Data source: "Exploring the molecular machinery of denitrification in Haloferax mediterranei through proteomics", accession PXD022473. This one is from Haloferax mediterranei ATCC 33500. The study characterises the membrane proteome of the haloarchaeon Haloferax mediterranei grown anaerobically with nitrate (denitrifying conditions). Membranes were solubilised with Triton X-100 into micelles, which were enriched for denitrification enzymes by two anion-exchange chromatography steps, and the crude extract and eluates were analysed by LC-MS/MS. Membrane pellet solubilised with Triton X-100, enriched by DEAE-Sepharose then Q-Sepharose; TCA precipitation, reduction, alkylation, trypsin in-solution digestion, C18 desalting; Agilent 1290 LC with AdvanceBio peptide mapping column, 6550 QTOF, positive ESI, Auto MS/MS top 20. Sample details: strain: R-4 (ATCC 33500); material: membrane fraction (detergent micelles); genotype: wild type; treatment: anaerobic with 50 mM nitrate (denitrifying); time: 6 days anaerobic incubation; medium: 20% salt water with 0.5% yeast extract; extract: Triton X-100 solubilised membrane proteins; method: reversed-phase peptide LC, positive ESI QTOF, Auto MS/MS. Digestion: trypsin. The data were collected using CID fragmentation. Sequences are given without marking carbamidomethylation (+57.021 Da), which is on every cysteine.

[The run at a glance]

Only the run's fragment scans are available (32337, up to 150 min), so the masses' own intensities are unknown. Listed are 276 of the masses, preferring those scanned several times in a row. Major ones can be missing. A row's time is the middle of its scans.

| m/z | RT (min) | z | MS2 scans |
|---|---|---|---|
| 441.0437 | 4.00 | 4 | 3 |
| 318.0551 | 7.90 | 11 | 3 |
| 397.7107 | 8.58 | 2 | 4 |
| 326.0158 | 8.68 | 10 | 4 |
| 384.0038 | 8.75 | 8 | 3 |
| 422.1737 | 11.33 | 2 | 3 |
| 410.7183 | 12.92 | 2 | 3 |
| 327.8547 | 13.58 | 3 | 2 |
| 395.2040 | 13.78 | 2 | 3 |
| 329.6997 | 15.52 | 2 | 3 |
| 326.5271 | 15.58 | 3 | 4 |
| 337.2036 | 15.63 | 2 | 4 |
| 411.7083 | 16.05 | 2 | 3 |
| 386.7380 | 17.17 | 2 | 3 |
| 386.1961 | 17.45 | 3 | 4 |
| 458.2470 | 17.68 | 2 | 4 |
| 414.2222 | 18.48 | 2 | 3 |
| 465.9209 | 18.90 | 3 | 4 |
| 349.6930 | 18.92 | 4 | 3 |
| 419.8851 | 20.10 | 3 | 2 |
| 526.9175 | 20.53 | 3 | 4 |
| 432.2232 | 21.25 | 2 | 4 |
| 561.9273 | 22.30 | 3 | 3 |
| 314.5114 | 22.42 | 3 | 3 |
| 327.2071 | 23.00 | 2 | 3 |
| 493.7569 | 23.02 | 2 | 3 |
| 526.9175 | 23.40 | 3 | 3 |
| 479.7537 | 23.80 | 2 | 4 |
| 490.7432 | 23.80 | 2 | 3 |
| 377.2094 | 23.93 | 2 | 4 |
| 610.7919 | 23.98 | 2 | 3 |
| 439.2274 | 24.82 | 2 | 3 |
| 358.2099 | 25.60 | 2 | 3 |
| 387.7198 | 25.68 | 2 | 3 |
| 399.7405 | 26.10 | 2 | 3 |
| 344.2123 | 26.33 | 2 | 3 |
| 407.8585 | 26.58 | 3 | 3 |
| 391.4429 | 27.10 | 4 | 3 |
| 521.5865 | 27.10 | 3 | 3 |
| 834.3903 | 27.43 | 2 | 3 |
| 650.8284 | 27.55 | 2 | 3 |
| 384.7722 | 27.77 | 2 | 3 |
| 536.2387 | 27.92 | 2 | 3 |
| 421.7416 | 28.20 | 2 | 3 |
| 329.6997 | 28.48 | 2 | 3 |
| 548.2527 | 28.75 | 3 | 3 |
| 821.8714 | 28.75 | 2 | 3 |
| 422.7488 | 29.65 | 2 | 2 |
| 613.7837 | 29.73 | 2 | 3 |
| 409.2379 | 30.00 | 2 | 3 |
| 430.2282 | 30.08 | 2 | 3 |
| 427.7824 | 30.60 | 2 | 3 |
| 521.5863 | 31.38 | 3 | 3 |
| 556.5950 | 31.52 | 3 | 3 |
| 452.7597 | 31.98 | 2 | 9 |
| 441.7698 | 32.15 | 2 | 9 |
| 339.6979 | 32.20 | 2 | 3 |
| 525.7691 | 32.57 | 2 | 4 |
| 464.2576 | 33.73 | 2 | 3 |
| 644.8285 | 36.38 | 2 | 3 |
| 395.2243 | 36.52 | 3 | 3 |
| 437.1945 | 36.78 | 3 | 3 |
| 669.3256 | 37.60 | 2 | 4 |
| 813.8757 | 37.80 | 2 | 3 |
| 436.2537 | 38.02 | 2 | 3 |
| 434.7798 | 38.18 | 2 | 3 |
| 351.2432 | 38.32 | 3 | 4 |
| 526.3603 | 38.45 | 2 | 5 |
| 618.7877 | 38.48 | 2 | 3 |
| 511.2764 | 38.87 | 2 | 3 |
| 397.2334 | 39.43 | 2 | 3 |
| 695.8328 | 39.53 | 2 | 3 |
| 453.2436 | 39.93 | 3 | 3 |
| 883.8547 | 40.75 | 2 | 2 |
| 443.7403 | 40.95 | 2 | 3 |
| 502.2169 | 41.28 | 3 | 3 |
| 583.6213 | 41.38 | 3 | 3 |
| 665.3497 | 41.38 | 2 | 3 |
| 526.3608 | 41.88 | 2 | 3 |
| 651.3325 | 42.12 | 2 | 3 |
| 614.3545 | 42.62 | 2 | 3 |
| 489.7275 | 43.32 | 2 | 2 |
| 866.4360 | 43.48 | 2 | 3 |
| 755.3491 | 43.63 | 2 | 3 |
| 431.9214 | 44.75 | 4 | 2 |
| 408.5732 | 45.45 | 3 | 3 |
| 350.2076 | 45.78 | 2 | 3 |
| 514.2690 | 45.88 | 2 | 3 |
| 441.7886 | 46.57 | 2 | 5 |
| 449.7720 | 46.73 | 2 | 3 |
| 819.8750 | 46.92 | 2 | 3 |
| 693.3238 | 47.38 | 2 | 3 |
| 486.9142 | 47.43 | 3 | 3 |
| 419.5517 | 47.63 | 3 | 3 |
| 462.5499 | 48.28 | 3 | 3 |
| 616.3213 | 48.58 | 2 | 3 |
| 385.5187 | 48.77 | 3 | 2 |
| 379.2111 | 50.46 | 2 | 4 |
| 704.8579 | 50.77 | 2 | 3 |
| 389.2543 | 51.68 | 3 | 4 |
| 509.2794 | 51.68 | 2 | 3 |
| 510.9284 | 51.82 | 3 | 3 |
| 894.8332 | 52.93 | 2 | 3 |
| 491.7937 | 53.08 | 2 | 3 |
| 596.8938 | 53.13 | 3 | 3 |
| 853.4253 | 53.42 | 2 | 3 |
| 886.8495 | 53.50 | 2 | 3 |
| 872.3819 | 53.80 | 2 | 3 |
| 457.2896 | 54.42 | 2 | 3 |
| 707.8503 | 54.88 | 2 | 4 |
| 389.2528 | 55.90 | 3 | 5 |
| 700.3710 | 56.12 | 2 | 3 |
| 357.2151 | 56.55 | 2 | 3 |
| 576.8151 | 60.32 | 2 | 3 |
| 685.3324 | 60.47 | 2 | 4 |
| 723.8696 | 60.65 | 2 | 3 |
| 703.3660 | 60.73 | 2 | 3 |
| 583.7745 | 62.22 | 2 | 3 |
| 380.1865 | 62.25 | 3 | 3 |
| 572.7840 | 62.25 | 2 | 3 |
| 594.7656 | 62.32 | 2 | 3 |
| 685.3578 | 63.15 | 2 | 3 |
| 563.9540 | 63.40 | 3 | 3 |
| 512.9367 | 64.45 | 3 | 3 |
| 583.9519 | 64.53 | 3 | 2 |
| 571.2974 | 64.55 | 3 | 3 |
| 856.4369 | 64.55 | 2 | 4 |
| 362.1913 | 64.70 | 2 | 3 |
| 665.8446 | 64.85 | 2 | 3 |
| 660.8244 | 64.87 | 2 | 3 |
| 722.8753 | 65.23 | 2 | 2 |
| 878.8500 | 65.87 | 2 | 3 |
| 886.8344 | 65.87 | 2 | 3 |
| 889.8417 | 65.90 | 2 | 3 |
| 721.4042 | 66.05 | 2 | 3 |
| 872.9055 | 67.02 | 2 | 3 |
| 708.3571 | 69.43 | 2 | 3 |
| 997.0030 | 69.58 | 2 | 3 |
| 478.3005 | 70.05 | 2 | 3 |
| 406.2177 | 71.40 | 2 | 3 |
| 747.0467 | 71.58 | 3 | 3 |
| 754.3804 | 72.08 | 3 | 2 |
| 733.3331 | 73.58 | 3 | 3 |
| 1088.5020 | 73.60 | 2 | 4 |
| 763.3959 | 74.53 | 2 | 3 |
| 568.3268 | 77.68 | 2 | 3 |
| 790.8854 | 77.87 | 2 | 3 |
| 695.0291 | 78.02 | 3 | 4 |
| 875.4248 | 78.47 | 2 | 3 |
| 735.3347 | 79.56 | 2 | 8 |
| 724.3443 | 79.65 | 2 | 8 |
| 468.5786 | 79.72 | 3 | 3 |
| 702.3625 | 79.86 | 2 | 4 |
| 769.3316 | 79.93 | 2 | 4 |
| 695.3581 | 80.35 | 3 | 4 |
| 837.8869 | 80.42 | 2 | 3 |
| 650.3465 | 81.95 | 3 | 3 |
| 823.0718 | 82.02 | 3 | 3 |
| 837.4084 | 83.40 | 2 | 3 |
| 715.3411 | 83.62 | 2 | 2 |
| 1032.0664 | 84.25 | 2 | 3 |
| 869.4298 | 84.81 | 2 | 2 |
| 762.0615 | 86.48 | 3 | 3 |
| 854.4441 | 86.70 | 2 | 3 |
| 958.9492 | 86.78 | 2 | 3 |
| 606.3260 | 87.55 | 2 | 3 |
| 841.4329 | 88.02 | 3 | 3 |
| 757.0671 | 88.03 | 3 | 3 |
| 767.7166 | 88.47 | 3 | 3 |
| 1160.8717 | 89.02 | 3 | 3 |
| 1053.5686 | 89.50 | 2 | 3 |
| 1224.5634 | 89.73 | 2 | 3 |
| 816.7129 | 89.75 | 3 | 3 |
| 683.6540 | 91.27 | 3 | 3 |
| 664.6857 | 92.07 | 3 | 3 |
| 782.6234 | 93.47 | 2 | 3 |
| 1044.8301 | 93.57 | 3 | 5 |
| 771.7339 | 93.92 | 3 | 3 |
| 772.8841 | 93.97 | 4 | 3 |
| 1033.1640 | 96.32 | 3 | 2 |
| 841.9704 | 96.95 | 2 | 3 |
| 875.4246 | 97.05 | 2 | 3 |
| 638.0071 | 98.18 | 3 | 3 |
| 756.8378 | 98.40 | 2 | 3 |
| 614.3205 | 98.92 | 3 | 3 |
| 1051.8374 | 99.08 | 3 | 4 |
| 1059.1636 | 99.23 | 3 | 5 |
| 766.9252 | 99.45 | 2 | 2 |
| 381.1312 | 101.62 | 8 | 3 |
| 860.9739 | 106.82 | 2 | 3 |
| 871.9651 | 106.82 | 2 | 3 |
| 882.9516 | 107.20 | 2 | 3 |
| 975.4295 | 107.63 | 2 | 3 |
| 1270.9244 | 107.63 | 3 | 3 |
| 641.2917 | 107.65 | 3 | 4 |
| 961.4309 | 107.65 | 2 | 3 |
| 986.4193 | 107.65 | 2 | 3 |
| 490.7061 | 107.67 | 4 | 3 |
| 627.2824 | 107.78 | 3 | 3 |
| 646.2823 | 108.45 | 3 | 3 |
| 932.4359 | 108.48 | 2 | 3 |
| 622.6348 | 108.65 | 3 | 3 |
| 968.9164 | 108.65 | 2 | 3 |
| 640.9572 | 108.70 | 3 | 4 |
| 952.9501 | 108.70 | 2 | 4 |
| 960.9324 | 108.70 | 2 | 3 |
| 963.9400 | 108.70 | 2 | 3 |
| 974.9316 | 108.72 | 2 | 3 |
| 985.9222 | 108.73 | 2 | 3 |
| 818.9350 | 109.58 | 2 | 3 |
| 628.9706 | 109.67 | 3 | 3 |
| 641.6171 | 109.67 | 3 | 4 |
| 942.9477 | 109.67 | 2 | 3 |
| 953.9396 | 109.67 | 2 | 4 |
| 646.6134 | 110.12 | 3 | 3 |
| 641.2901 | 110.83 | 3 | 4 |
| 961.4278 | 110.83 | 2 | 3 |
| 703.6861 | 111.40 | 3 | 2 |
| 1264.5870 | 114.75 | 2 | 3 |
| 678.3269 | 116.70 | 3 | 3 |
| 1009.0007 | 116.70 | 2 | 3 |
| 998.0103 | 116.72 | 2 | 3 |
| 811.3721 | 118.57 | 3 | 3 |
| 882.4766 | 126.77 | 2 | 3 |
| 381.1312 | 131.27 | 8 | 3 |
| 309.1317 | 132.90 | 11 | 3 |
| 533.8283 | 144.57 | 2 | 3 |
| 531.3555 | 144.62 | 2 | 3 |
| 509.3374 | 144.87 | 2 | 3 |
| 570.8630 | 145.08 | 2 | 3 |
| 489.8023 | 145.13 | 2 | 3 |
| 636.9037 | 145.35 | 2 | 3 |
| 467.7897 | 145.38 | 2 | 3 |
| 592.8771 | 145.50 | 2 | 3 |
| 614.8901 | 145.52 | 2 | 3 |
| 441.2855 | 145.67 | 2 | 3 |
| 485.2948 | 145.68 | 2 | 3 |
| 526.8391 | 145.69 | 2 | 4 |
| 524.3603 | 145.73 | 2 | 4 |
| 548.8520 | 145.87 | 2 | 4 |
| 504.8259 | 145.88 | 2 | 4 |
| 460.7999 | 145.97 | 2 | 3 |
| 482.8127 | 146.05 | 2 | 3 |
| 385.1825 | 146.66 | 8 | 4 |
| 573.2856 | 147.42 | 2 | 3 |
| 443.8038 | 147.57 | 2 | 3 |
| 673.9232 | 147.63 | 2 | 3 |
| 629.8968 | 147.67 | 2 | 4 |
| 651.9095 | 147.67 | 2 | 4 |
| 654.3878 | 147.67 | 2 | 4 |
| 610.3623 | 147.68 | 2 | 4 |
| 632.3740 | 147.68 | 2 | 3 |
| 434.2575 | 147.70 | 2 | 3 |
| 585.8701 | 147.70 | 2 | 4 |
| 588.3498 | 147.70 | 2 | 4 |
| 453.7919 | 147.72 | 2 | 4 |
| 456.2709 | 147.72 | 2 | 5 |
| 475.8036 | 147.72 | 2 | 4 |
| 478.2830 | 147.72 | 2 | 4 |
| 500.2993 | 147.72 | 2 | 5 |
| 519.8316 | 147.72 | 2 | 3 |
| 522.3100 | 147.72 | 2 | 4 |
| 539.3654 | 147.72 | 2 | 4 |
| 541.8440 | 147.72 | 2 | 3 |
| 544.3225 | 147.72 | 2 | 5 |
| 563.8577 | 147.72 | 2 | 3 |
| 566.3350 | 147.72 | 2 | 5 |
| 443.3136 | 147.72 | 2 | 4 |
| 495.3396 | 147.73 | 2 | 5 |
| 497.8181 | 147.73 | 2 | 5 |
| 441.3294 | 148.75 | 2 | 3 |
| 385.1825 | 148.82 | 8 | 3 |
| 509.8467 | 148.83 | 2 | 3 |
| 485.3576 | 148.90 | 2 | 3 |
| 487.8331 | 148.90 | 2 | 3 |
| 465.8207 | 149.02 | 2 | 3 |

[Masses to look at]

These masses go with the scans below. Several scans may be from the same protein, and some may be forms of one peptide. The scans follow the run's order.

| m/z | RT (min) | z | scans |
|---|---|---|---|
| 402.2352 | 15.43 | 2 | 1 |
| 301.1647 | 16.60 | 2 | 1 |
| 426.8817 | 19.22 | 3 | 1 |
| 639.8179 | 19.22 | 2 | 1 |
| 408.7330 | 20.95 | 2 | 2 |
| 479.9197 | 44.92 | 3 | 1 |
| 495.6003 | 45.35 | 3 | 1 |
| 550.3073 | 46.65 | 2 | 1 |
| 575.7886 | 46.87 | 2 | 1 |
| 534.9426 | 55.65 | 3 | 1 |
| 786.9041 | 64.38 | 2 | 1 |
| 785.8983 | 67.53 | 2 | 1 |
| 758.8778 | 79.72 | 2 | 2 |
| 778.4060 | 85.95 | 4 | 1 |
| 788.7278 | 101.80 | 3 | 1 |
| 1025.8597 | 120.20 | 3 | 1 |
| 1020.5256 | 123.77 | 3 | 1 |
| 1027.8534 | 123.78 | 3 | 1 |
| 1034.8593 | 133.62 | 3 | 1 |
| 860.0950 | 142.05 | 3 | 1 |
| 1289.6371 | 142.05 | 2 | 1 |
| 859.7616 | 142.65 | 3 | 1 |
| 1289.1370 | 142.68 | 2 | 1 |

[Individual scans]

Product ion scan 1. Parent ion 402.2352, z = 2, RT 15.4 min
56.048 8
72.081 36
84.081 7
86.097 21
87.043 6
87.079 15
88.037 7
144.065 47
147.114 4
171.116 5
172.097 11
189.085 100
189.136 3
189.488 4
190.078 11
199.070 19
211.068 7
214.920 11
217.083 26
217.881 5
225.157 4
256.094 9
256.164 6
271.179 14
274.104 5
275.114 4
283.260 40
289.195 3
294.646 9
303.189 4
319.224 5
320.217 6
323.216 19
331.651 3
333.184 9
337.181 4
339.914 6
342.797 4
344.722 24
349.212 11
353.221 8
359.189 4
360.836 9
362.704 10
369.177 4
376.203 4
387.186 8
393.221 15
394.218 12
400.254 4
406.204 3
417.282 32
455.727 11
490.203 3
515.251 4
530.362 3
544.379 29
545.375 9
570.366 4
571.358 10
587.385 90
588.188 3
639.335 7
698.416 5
Fragment matches: y1 (147.114); y3 (417.282); y4 (530.362); y5 (587.385); y6(2+) (344.722); b2 (217.083); b3 (274.104); b4 (387.186); y3-NH3 (400.254); y5-NH3 (570.366); b2-H2O (199.070); b3-H2O (256.094); b4-H2O (369.177); b6-H2O (639.335); a2 (189.085); internal VK(carb) (271.179); immonium V (72.081); immonium K-NH3 (84.081); immonium L/I (86.097)
Assignment: DTGIVK(carb)K - 0.60; DTGIVKK(carb) - 0.25
Localization is not certain.
Protein: Large ribosomal subunit protein eL8 (rpl7AE, I3R865)

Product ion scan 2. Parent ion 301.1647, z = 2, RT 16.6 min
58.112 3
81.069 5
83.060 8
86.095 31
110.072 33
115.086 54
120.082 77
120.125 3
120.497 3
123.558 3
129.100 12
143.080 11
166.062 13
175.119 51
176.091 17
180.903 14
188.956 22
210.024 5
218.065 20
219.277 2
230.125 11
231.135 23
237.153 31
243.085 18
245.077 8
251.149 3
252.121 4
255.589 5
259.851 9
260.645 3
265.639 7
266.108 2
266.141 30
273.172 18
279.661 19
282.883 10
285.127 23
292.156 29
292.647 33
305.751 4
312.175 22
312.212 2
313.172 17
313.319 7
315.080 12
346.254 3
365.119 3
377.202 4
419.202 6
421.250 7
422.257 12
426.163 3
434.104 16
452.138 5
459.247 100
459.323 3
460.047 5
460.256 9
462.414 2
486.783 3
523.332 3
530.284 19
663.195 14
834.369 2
Fragment matches: nothing assigned
Assignment: not identified

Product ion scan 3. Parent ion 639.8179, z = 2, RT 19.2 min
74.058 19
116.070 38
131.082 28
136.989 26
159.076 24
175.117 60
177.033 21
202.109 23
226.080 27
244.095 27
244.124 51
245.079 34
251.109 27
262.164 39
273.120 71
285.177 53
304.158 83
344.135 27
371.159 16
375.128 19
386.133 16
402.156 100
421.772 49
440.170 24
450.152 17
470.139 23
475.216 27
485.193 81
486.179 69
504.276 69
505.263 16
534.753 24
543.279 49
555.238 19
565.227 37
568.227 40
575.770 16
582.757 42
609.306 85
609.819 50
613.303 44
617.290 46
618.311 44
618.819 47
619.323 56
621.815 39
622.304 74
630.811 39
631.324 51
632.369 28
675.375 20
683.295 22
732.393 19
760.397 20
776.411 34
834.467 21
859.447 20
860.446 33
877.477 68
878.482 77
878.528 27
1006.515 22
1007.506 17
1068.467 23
Fragment matches: y1 (175.117); y2 (304.158); y4 (504.276); y5 (675.375); y6 (776.411); y7 (877.477); y8 (1006.515); b2 (159.076); b3 (273.120); b4 (402.156); y7-H2O (859.447); y7-NH3 (860.446); b5-H2O (485.193); b5-NH3 (486.179); a2 (131.082); p-H2O(2+) (630.811); y7 isotope (878.482)
Assignment: GTNETTK(carb)SIER - 0.90
Protein: Large ribosomal subunit protein eL8 (rpl7AE, I3R865)

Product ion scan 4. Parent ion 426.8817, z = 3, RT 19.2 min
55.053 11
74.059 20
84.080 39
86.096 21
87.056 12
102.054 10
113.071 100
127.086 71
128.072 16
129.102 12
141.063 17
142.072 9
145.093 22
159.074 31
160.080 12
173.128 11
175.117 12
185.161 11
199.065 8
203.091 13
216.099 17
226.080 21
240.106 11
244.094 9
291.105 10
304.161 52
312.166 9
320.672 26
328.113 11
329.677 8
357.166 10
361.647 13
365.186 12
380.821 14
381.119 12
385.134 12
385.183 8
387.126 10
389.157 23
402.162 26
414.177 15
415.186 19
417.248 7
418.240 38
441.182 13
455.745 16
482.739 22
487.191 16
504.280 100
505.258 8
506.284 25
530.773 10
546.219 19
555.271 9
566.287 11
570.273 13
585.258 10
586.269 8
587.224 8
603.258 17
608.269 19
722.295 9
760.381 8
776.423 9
Same neutral mass as scan 3, in a different charge state and at about the same time. Recurring here: scan 3's b2, b4, y1, y2, y4 and y6.
Fragment matches: y1 (175.117); y2 (304.161); y3 (417.248); y4 (504.280); y6 (776.423); b2 (159.074); b4 (402.162); y5-NH3(2+) (329.677); b2-H2O (141.063); b4-NH3 (385.134); b6-NH3 (587.224); immonium T (74.059); immonium L/I (86.096); immonium N (87.056); immonium E (102.054)
Assignment: GTNETTK(carb)SIER - 0.90
Protein: Large ribosomal subunit protein eL8 (rpl7AE, I3R865)

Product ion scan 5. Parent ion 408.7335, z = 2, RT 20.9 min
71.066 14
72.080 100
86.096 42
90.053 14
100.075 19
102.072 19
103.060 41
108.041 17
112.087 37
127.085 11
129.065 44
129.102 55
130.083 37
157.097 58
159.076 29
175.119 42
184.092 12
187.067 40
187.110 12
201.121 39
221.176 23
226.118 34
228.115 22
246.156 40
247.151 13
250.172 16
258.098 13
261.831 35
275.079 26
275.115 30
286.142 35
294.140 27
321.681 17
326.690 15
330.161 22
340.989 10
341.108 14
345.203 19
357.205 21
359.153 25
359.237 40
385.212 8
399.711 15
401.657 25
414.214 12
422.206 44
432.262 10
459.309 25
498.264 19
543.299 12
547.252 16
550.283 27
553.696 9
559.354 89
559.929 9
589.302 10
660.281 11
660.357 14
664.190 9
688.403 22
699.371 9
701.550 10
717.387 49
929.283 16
Fragment matches: y1 (175.119); y2 (246.156); y3 (359.237); y5 (559.354); y6 (688.403); b2 (129.065); b4 (359.153); immonium V (72.080); immonium L/I (86.096); immonium R-NH3 (112.087)
Assignment: AGETVLAR - 0.98
Protein: Putative archaetidylserine decarboxylase proenzyme (psd, I3R0Y6)

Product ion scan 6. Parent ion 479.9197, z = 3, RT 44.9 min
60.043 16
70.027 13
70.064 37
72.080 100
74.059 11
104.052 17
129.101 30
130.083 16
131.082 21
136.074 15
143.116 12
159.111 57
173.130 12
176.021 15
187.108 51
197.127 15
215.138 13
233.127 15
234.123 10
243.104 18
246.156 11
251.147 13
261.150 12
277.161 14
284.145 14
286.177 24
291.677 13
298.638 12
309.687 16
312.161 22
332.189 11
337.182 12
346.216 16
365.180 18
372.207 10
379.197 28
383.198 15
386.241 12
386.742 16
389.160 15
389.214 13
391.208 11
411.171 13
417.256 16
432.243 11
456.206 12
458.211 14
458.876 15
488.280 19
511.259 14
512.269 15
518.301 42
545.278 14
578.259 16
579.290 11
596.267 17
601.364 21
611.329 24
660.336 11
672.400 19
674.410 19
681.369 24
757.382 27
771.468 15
Fragment matches: y2 (246.156); y4 (488.280); y6 (660.336); y7 (757.382); y7(2+) (379.197); b2 (251.147); b4 (511.259); b6 (681.369); b6-H2O(2+) (332.189); immonium P (70.064); immonium V (72.080); immonium Y (136.074)
Assignment: IHPYVAPGDELAR - 0.99
Protein: Putative archaetidylserine decarboxylase proenzyme (psd, I3R0Y6)

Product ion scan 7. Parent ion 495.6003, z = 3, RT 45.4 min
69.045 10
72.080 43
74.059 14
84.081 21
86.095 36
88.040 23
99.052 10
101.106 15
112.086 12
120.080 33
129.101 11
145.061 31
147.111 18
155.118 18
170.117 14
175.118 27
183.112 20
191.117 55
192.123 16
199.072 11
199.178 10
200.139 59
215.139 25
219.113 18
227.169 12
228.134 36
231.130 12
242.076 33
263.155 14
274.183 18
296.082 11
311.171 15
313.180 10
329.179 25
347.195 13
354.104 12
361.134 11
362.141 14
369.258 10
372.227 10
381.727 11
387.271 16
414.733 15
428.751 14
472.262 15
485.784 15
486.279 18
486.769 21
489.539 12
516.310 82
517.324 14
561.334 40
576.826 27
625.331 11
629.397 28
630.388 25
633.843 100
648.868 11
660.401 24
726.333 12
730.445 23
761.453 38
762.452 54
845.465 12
Fragment matches: nothing assigned
Assignment: unidentified
A peptide near this m/z would explain some peaks: GSDTLELVR, 2+, precursor 495.27. Ions: b2 (145.061); y1 (175.118); b4 (361.134); y3 (387.271); y4 (516.310); y5 (629.397); y6 (730.445)

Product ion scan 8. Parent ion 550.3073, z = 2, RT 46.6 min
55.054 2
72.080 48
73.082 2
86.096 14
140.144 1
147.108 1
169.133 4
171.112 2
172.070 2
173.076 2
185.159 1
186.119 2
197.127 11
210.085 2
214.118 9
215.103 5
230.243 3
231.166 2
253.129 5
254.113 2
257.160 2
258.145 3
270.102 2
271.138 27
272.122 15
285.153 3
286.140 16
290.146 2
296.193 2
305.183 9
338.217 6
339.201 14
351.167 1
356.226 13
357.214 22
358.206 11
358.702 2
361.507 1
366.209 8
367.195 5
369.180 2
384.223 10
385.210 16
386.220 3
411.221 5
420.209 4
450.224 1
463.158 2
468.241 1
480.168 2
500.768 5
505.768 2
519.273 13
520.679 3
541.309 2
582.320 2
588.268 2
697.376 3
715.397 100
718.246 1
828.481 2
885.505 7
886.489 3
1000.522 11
Fragment matches: nothing assigned
Assignment: no confident match
A peptide near this m/z would explain some peaks: VNGIPVVDGTK, 2+, precursor 549.81. Ions: b2 (214.118); b3 (271.138); y3 (305.183); b4 (384.223); y4 (420.209); y7 (715.397); y8 (828.481); y9 (885.505)

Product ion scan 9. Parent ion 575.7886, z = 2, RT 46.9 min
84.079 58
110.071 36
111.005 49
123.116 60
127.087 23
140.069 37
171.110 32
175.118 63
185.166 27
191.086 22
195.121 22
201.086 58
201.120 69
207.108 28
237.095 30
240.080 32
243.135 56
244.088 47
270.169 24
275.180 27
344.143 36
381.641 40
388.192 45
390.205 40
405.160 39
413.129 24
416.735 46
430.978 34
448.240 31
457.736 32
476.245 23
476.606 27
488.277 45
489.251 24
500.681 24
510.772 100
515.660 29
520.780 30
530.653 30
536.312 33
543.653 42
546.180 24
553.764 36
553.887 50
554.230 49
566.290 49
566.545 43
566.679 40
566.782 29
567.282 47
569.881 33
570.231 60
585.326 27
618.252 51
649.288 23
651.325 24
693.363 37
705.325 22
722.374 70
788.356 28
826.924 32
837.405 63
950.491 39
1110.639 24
Fragment matches: y1 (175.118); y4 (536.312); y6 (722.374); y7 (837.405); y8 (950.491); b2 (201.086); p-H2O(2+) (566.782); p-NH3(2+) (567.282)
Assignment: AELDDAYVVR - 0.99
Protein: Prefoldin alpha subunit (pfdA, I3R3L9)

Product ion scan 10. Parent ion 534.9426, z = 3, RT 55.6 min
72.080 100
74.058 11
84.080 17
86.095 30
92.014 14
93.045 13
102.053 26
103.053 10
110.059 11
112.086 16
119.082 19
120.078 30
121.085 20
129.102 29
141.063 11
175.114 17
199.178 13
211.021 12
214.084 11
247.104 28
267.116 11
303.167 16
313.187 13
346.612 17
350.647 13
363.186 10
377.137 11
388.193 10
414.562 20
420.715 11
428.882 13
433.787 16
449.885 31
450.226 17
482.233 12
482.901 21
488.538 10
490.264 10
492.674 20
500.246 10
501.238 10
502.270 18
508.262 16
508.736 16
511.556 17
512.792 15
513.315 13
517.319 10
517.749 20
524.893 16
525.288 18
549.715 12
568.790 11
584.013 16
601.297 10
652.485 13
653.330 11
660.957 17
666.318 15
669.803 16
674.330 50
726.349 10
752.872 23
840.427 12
Fragment matches: y4 (525.288); y7 (840.427); y7(2+) (420.715); y11(2+) (674.330); y11(3+) (449.885); y4-NH3 (508.262); a2 (129.102); immonium V (72.080); immonium R-NH3 (112.086); immonium F (120.078)
Assignment: VGVFM(ox)NVTDVHVNR - 0.60; none of these - 0.40
Protein: Putative archaetidylserine decarboxylase proenzyme (psd, I3R0Y6), if the peptide is right

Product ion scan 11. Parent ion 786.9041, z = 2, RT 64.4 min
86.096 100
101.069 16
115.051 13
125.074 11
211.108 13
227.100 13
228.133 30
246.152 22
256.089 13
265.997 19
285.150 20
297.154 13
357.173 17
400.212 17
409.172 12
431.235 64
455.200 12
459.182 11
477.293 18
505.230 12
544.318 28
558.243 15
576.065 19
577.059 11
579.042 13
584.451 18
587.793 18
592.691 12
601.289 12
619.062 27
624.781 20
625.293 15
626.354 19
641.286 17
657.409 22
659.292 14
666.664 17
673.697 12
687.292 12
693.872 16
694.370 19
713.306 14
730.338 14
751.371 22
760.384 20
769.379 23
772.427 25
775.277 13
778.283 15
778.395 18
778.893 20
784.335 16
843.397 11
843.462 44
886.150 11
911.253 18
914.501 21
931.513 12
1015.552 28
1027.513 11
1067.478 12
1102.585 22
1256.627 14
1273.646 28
Fragment matches: y2 (246.152); y4 (431.235); y5 (544.318); y6 (657.409); y7 (772.427); y8 (843.462); y9 (914.501); y10 (1015.552); y11 (1102.585); y13 (1273.646); y14(2+) (693.872); y15(2+) (751.371); b4 (357.173); b6 (558.243); b7 (659.292); b8 (730.338); b13 (1256.627); b7-H2O (641.286); b8-NH3 (713.306); b9-NH3 (784.335); p-NH3(2+) (778.395); internal IN (228.133); immonium L/I (86.096); y14(2+) isotope (694.370); p-NH3(2+) isotope (778.893)
Assignment: ADIGNSTAADIINAAR - 0.99
Protein: DNA repair and recombination protein RadA (recA, I3R0U8)

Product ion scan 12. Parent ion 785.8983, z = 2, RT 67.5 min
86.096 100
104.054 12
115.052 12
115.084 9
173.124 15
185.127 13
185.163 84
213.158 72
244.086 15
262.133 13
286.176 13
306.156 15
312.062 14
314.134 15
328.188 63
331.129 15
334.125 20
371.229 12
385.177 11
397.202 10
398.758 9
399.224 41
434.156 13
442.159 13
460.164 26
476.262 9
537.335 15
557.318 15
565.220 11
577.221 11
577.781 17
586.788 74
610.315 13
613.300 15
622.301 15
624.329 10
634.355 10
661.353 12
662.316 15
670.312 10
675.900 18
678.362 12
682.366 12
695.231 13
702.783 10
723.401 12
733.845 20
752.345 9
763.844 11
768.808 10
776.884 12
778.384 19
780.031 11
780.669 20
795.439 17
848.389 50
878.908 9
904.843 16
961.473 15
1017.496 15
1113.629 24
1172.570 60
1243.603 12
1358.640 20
Fragment matches: y2 (306.156); y4 (476.262); y6 (662.316); y8 (848.389); y9 (961.473); y11 (1172.570); y11(2+) (586.788); y12 (1243.603); y12(2+) (622.301); y13 (1358.640); b2 (213.158); b3 (328.188); b4 (399.224); b6 (610.315); b7 (723.401); y11-H2O(2+) (577.781); y12-H2O(2+) (613.300); a2 (185.163); a4 (371.229); p-H2O(2+) (776.884); internal LA (185.127); immonium L/I (86.096); immonium M (104.054)
Assignment: LVDAPNLADGEGIMR - 0.99
Protein: DNA repair and recombination protein RadA (recA, I3R0U8)

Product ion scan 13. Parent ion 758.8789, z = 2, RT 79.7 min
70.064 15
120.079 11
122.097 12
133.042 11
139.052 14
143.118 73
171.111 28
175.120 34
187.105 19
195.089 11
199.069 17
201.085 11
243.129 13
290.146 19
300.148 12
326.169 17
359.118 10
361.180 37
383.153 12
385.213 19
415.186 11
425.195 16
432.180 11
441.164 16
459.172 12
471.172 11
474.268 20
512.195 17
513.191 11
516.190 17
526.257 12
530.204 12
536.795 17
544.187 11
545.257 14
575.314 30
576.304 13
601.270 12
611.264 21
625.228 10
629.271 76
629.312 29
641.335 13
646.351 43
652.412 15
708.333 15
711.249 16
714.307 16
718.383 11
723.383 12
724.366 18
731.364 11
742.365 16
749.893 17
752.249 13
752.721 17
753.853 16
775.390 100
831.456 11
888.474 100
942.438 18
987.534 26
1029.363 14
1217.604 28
Fragment matches: y1 (175.120); y2 (290.146); y3 (361.180); y4 (474.268); y5 (575.314); y6 (646.351); y7 (775.390); y8 (888.474); y9 (987.534); y11 (1217.604); b2 (171.111); b4 (415.186); b5 (530.204); b6 (629.271); b7 (742.365); b9 (942.438); b5-H2O (512.195); b6-H2O (611.264); a2 (143.118); internal EA (201.085); internal EDDV (459.172)
Assignment: GLEDDVLEATLADR - 0.99
Protein: DNA repair and recombination protein RadA (recA, I3R0U8)

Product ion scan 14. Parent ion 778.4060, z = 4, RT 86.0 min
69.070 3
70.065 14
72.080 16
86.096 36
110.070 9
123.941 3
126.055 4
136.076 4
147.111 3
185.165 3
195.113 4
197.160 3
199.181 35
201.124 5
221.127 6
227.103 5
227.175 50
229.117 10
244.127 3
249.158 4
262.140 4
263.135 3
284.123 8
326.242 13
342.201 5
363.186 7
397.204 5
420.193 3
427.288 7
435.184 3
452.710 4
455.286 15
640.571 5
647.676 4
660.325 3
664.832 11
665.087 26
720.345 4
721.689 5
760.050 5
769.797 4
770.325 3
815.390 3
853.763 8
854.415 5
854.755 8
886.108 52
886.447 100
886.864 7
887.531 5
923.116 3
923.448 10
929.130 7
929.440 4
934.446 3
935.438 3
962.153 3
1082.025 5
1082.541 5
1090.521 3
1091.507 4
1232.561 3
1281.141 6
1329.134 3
Fragment matches: nothing assigned
Assignment: unassigned

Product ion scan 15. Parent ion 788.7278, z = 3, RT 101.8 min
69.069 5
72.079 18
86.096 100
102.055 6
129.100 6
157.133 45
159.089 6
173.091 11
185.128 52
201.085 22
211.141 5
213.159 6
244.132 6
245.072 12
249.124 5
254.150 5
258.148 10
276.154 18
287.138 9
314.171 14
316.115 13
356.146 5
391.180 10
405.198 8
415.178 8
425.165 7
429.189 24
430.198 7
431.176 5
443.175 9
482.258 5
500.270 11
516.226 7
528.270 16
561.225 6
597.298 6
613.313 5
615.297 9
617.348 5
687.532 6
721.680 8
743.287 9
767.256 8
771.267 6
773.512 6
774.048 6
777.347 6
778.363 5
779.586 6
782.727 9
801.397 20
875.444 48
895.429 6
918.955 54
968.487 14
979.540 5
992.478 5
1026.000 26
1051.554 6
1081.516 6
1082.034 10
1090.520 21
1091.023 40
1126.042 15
Fragment matches: y2 (276.154); y3 (391.180); y7 (801.397); y15(2+) (875.444); y16(2+) (918.955); y17(2+) (968.487); y18(2+) (1026.000); y19(2+) (1090.520); y20(2+) (1126.042); b2 (185.128); b3 (314.171); b5 (528.270); b6 (615.297); b16(2+) (895.429); y1-H2O (129.100); y2-H2O (258.148); y19-H2O(2+) (1081.516); a2 (157.133); a5 (500.270); p-H2O(3+) (782.727); internal AE-CO (173.091); internal AE (201.085); internal IV (213.159); internal AED (316.115); internal PEE (356.146); internal AEDV (415.178); internal EDVS (431.176); internal SPEE (443.175); immonium V (72.079); immonium L/I (86.096); immonium E (102.055); y19(2+) isotope (1091.023)
Assignment: IAEDVSPEEIVMHLPELADEK - 0.99
Protein: Large ribosomal subunit protein eL8 (rpl7AE, I3R865)

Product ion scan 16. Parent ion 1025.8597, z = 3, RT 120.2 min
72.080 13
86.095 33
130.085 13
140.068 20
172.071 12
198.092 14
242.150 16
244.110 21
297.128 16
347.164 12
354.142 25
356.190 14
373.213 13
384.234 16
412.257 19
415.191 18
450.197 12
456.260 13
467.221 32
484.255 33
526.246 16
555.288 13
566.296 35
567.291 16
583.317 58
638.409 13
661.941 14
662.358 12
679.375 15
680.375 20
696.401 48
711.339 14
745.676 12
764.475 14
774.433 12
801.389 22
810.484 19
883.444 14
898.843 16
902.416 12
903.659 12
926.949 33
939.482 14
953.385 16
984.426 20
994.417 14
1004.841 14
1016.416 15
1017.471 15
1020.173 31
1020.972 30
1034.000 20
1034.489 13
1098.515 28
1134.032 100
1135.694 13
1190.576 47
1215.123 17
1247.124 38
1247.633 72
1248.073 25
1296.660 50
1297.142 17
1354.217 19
Fragment matches: y7 (801.389); y15(2+) (883.444); y16(2+) (926.949); y18(2+) (1034.000); y19(2+) (1098.515); y20(2+) (1134.032); y21(2+) (1190.576); y22(2+) (1247.124); y23(2+) (1296.660); b2 (172.071); b5 (484.255); b6 (583.317); b7 (696.401); y1-NH3 (130.085); y22-CH4SO(2+) (1215.123); b4-NH3 (354.142); b5-NH3 (467.221); b6-NH3 (566.296); b7-NH3 (679.375); p-NH3(3+) (1020.173); internal QL (242.150); internal AQLV (412.257); internal PELAD (526.246); immonium V (72.080); immonium L/I (86.095); y22(2+) isotope (1247.633)
Assignment: GNAQLVLIAEDVSPEEIVM(ox)HLPELADEK - 0.90
Protein: Large ribosomal subunit protein eL8 (rpl7AE, I3R865)

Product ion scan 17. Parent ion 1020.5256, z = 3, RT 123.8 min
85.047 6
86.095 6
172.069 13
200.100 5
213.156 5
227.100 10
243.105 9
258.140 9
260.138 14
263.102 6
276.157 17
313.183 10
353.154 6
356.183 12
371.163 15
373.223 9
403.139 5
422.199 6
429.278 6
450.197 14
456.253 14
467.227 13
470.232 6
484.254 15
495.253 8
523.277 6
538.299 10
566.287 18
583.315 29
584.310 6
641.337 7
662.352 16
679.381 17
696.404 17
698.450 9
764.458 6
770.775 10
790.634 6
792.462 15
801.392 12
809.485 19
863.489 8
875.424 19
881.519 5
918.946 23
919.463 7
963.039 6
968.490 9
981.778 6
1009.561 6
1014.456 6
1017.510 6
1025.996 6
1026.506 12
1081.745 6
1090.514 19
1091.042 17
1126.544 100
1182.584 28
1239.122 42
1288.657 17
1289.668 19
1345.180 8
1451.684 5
Relative to scan 16, this peptide measures about 16.00 Da lighter. Shared peaks include that scan's b2, b5, b6, b7 and y7. Moved by the same mass, divided by the ion's charge: that scan's y15(2+) to 875.424, y16(2+) to 918.946, y18(2+) to 1025.996, y19(2+) to 1090.514, y22(2+) to 1239.122.
Fragment matches: y2 (276.157); y7 (801.392); y10 (1182.584); y11(2+) (641.337); y15(2+) (875.424); y16(2+) (918.946); y17(2+) (968.490); y18(2+) (1025.996); y19(2+) (1090.514); y22(2+) (1239.122); y23(2+) (1288.657); y24(2+) (1345.180); b2 (172.069); b3 (243.105); b4 (371.163); b5 (484.254); b6 (583.315); b7 (696.404); b8 (809.485); b10 (1009.561); y2-H2O (258.140); y18-NH3(2+) (1017.510); b4-H2O (353.154); b5-NH3 (467.227); b6-NH3 (566.287); b7-NH3 (679.381); b8-NH3 (792.462); b9-NH3 (863.489); a5 (456.253); internal AQ (200.100); internal LV (213.156); internal PE (227.100); internal AQL (313.183); immonium L/I (86.095); y18(2+) isotope (1026.506)
Assignment: GNAQLVLIAEDVSPEEIVMHLPELADEK - 0.99
Protein: Large ribosomal subunit protein eL8 (rpl7AE, I3R865)

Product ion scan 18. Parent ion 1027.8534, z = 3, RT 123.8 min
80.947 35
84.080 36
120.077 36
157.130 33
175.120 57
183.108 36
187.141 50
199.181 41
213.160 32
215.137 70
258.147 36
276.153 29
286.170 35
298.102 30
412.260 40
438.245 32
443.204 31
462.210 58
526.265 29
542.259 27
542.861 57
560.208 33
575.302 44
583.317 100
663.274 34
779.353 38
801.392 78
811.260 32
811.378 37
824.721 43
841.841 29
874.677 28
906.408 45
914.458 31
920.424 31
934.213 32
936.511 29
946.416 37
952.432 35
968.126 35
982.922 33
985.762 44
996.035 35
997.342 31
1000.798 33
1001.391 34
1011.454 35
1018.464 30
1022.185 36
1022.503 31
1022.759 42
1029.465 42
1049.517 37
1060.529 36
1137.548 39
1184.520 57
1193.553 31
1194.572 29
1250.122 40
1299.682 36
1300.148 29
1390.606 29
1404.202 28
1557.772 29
Fragment matches: y2 (276.153); y4 (462.210); y5 (575.302); y7 (801.392); y8 (914.458); y9(2+) (526.265); y21(2+) (1193.553); y22(2+) (1250.122); b6 (583.317); y2-H2O (258.147); p-NH3(3+) (1022.185); immonium K-NH3 (84.080)
Assignment: GNAQLVLIAEDVSPEEIVMHLPELADEK with a sodium ion in place of a proton (+21.982 Da) (unlocalised) - 0.40; none of these - 0.60
Protein: Large ribosomal subunit protein eL8 (rpl7AE, I3R865), if the peptide is right

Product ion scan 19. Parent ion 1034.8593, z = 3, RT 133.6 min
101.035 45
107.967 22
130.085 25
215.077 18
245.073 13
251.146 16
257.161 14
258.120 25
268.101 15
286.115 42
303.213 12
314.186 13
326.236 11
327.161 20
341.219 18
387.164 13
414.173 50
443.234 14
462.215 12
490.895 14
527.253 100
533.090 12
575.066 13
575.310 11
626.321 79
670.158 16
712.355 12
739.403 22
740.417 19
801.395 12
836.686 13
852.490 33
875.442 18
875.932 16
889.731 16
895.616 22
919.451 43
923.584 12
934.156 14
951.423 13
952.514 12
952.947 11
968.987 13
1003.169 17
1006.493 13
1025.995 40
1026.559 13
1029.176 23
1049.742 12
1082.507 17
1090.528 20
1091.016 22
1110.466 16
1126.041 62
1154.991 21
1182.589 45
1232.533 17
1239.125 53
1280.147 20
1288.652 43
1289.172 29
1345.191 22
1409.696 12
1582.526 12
Relative to scan 17, the neutral mass is about 43.00 Da heavier. The peaks in common include scan 17's y7, y10, y15(2+), y18(2+), y19(2+), y22(2+), y23(2+) and y24(2+). Moved by the same mass: that scan's b2 to 215.077, b4 to 414.173, b5 to 527.253, b6 to 626.321, b7 to 739.403.
Fragment matches: y4 (462.215); y5 (575.310); y7 (801.395); y10 (1182.589); y15(2+) (875.442); y18(2+) (1025.995); y19(2+) (1090.528); y20(2+) (1126.041); y22(2+) (1239.125); y23(2+) (1288.652); y24(2+) (1345.191); b1 (101.035); b2 (215.077); b3 (286.115); b4 (414.173); b5 (527.253); b6 (626.321); b7 (739.403); b8 (852.490); y1-NH3 (130.085); y23-NH3(2+) (1280.147); b3-H2O (268.101); a3 (258.120); p-NH3(3+) (1029.176); internal QLV (341.219)
Assignment: (carb)-GNAQLVLIAEDVSPEEIVMHLPELADEK - 0.90
Protein: Large ribosomal subunit protein eL8 (rpl7AE, I3R865)

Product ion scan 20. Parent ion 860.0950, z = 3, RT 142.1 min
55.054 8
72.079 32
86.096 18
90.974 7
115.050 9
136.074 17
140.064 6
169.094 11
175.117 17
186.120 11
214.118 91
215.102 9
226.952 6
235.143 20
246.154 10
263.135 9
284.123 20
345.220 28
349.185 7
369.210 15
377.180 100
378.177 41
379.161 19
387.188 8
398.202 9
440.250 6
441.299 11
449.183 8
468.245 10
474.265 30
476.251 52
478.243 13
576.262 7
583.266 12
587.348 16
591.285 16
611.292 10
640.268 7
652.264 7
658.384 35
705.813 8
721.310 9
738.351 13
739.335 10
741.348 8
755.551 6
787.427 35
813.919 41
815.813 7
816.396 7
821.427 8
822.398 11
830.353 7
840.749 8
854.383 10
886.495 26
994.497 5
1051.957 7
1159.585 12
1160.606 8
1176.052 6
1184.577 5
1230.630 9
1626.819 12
Fragment matches: y1 (175.117); y2 (246.154); y3 (345.220); y4 (474.265); y5 (587.348); y6 (658.384); y7 (787.427); y8 (886.495); y11 (1159.585); y12 (1230.630); y16 (1626.819); y16(2+) (813.919); y19(2+) (994.497); b1 (115.050); b2 (214.118); b3 (377.180); b4 (476.251); b5 (591.285); b6 (738.351); a3 (349.185); internal VD (215.102); internal VY-CO (235.143); internal VY (263.135); internal PAD (284.123); internal LADS (387.188); internal PADLA (468.245); internal PADLAD (583.266); immonium V (72.079); immonium L/I (86.096); immonium Y (136.074)
Assignment: (carb)-AVYVDFDVPADLADSAVEALEVAR - 0.90
Protein: Large ribosomal subunit protein eL8 (rpl7AE, I3R865)

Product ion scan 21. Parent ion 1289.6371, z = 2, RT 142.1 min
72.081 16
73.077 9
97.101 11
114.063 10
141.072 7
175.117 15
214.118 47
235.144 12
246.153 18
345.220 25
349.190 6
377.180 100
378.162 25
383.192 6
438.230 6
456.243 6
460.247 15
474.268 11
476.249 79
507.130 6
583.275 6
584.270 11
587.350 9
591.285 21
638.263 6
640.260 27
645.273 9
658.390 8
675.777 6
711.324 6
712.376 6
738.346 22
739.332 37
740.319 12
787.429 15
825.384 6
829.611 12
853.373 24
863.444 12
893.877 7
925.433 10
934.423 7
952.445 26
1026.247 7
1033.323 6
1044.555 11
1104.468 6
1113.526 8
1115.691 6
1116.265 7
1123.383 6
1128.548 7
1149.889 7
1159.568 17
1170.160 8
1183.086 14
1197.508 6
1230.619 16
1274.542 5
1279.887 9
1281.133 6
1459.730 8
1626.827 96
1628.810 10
Same neutral mass as scan 20, in a different charge state and at about the same time. Recurring here: that scan's y2, y3, y4, y5, y6, y7, y12 and y16.
Fragment matches: y1 (175.117); y2 (246.153); y3 (345.220); y4 (474.268); y5 (587.350); y6 (658.390); y7 (787.429); y10 (1044.555); y12 (1230.619); y16 (1626.827); y17(2+) (863.444); y22(2+) (1183.086); b2 (214.118); b3 (377.180); b4 (476.249); b5 (591.285); b6 (738.346); b7 (853.373); b8 (952.445); b8-H2O (934.423); a3 (349.190); p-NH3(2+) (1281.133); internal YVD (378.162); internal DVPA (383.192); internal PADLAD (583.275); immonium V (72.081)
Assignment: (carb)-AVYVDFDVPADLADSAVEALEVAR - 0.90
Protein: Large ribosomal subunit protein eL8 (rpl7AE, I3R865)

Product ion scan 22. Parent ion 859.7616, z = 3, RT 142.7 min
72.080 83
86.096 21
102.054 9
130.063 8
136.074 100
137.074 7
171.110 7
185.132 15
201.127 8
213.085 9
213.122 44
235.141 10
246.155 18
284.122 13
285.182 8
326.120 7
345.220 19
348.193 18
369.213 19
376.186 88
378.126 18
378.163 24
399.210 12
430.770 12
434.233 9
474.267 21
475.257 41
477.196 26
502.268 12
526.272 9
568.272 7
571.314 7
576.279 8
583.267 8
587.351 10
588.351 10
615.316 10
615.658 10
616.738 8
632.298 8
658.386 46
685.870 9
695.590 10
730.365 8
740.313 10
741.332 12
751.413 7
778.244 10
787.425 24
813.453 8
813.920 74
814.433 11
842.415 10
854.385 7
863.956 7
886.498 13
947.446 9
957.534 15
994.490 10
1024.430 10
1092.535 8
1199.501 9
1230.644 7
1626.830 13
Relative to scan 21, the neutral mass is about 1.00 Da lighter. Shared peaks include that scan's y2, y3, y4, y5, y6, y7, y12 and y16. Shifted by that mass: that scan's b2 to 213.122, b3 to 376.186, b4 to 475.257.
Fragment matches: y2 (246.155); y3 (345.220); y4 (474.267); y5 (587.351); y6 (658.386); y7 (787.425); y8 (886.498); y9 (957.534); y12 (1230.644); y16 (1626.830); y16(2+) (813.920); y19(2+) (994.490); b2 (213.122); b3 (376.186); b4 (475.257); y21-H2O(2+) (1092.535); a3 (348.193); internal PAD (284.122); internal DFD (378.126); internal YVD (378.163); internal VDFD (477.196); internal PADLAD (583.267); immonium V (72.080); immonium L/I (86.096); immonium E (102.054); immonium Y (136.074)
Assignment: (ac)-AVYVDFDVPADLADSAVEALEVAR - 0.99
Protein: Large ribosomal subunit protein eL8 (rpl7AE, I3R865)

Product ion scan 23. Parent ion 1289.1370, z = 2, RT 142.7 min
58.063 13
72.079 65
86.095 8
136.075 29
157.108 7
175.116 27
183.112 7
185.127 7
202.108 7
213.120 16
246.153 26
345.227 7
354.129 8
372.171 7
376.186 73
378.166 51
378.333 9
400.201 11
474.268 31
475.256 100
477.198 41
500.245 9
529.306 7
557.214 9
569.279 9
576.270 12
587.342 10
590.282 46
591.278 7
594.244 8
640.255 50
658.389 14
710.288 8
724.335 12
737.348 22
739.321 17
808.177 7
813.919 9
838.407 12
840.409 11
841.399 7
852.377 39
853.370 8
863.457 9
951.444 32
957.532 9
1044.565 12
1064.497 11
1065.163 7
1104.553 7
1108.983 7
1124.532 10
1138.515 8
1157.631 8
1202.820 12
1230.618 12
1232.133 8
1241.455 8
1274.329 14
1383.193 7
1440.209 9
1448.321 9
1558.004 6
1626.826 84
Same neutral mass as scan 22, in a different charge state and at about the same time. The peaks in common include scan 22's y3, y4, y5, y6, y9, y12, y16 and y16(2+).
Fragment matches: y1 (175.116); y2 (246.153); y3 (345.227); y4 (474.268); y5 (587.342); y6 (658.389); y9 (957.532); y10 (1044.565); y12 (1230.618); y16 (1626.826); y16(2+) (813.919); y17(2+) (863.457); b2 (213.120); b3 (376.186); b4 (475.256); b5 (590.282); b6 (737.348); b7 (852.377); b8 (951.444); y1-H2O (157.108); a2 (185.127); internal YVD (378.166); internal VDFD (477.198); immonium V (72.079); immonium L/I (86.095); immonium Y (136.075)
Assignment: (ac)-AVYVDFDVPADLADSAVEALEVAR - 0.99
Protein: Large ribosomal subunit protein eL8 (rpl7AE, I3R865)

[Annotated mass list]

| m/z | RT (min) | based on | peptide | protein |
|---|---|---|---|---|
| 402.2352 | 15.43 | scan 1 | DTGIVK(carb)K (site uncertain) | rpl7AE |
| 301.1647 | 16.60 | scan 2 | no label | - |
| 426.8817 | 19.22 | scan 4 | GTNETTK(carb)SIER | rpl7AE |
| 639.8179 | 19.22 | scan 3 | GTNETTK(carb)SIER | rpl7AE |
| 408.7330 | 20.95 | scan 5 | AGETVLAR | psd |
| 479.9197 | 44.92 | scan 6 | IHPYVAPGDELAR | psd |
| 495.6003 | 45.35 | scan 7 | no label | - |
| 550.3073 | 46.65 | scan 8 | no label | - |
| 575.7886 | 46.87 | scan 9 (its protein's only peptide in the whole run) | AELDDAYVVR | pfdA (rests on one peptide) |
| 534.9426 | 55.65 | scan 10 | VGVFM(ox)NVTDVHVNR (uncertain) | psd, if the peptide is right |
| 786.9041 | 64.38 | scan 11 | ADIGNSTAADIINAAR | recA |
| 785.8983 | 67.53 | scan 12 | LVDAPNLADGEGIMR | recA |
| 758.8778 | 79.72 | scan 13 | GLEDDVLEATLADR | recA |
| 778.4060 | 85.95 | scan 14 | no label | - |
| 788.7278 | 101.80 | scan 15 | IAEDVSPEEIVMHLPELADEK | rpl7AE |
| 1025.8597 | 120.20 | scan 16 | GNAQLVLIAEDVSPEEIVM(ox)HLPELADEK | rpl7AE |
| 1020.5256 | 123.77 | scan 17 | GNAQLVLIAEDVSPEEIVMHLPELADEK | rpl7AE |
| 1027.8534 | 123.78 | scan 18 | GNAQLVLIAEDVSPEEIVMHLPELADEK with a sodium ion in place of a proton (+21.982 Da); the site is not settled (only a guess) | rpl7AE, if the peptide is right |
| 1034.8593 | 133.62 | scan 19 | (carb)-GNAQLVLIAEDVSPEEIVMHLPELADEK | rpl7AE |
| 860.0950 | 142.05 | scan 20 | (carb)-AVYVDFDVPADLADSAVEALEVAR | rpl7AE |
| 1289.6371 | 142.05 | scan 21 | (carb)-AVYVDFDVPADLADSAVEALEVAR | rpl7AE |
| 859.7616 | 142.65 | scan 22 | (ac)-AVYVDFDVPADLADSAVEALEVAR | rpl7AE |
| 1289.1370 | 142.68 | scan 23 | (ac)-AVYVDFDVPADLADSAVEALEVAR | rpl7AE |

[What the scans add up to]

- Scans 1, 3, 4, 15, 16, 17, 19, 20, 21, 22 and 23: 5 peptides of Large ribosomal subunit protein eL8 (rpl7AE, I3R865). These scans cover residues 2-71 of its 120 residues. Scan 18 may belong here too.
- Scans 5 and 6: 2 peptides of Putative archaetidylserine decarboxylase proenzyme (psd, I3R0Y6). These scans cover residues 144-156 and 192-199 of its 201 residues. Scan 10 may belong here too.
- Scans 11, 12 and 13: 3 peptides of DNA repair and recombination protein RadA (recA, I3R0U8). These scans cover residues 43-58, 157-170 and 320-334 of its 343 residues.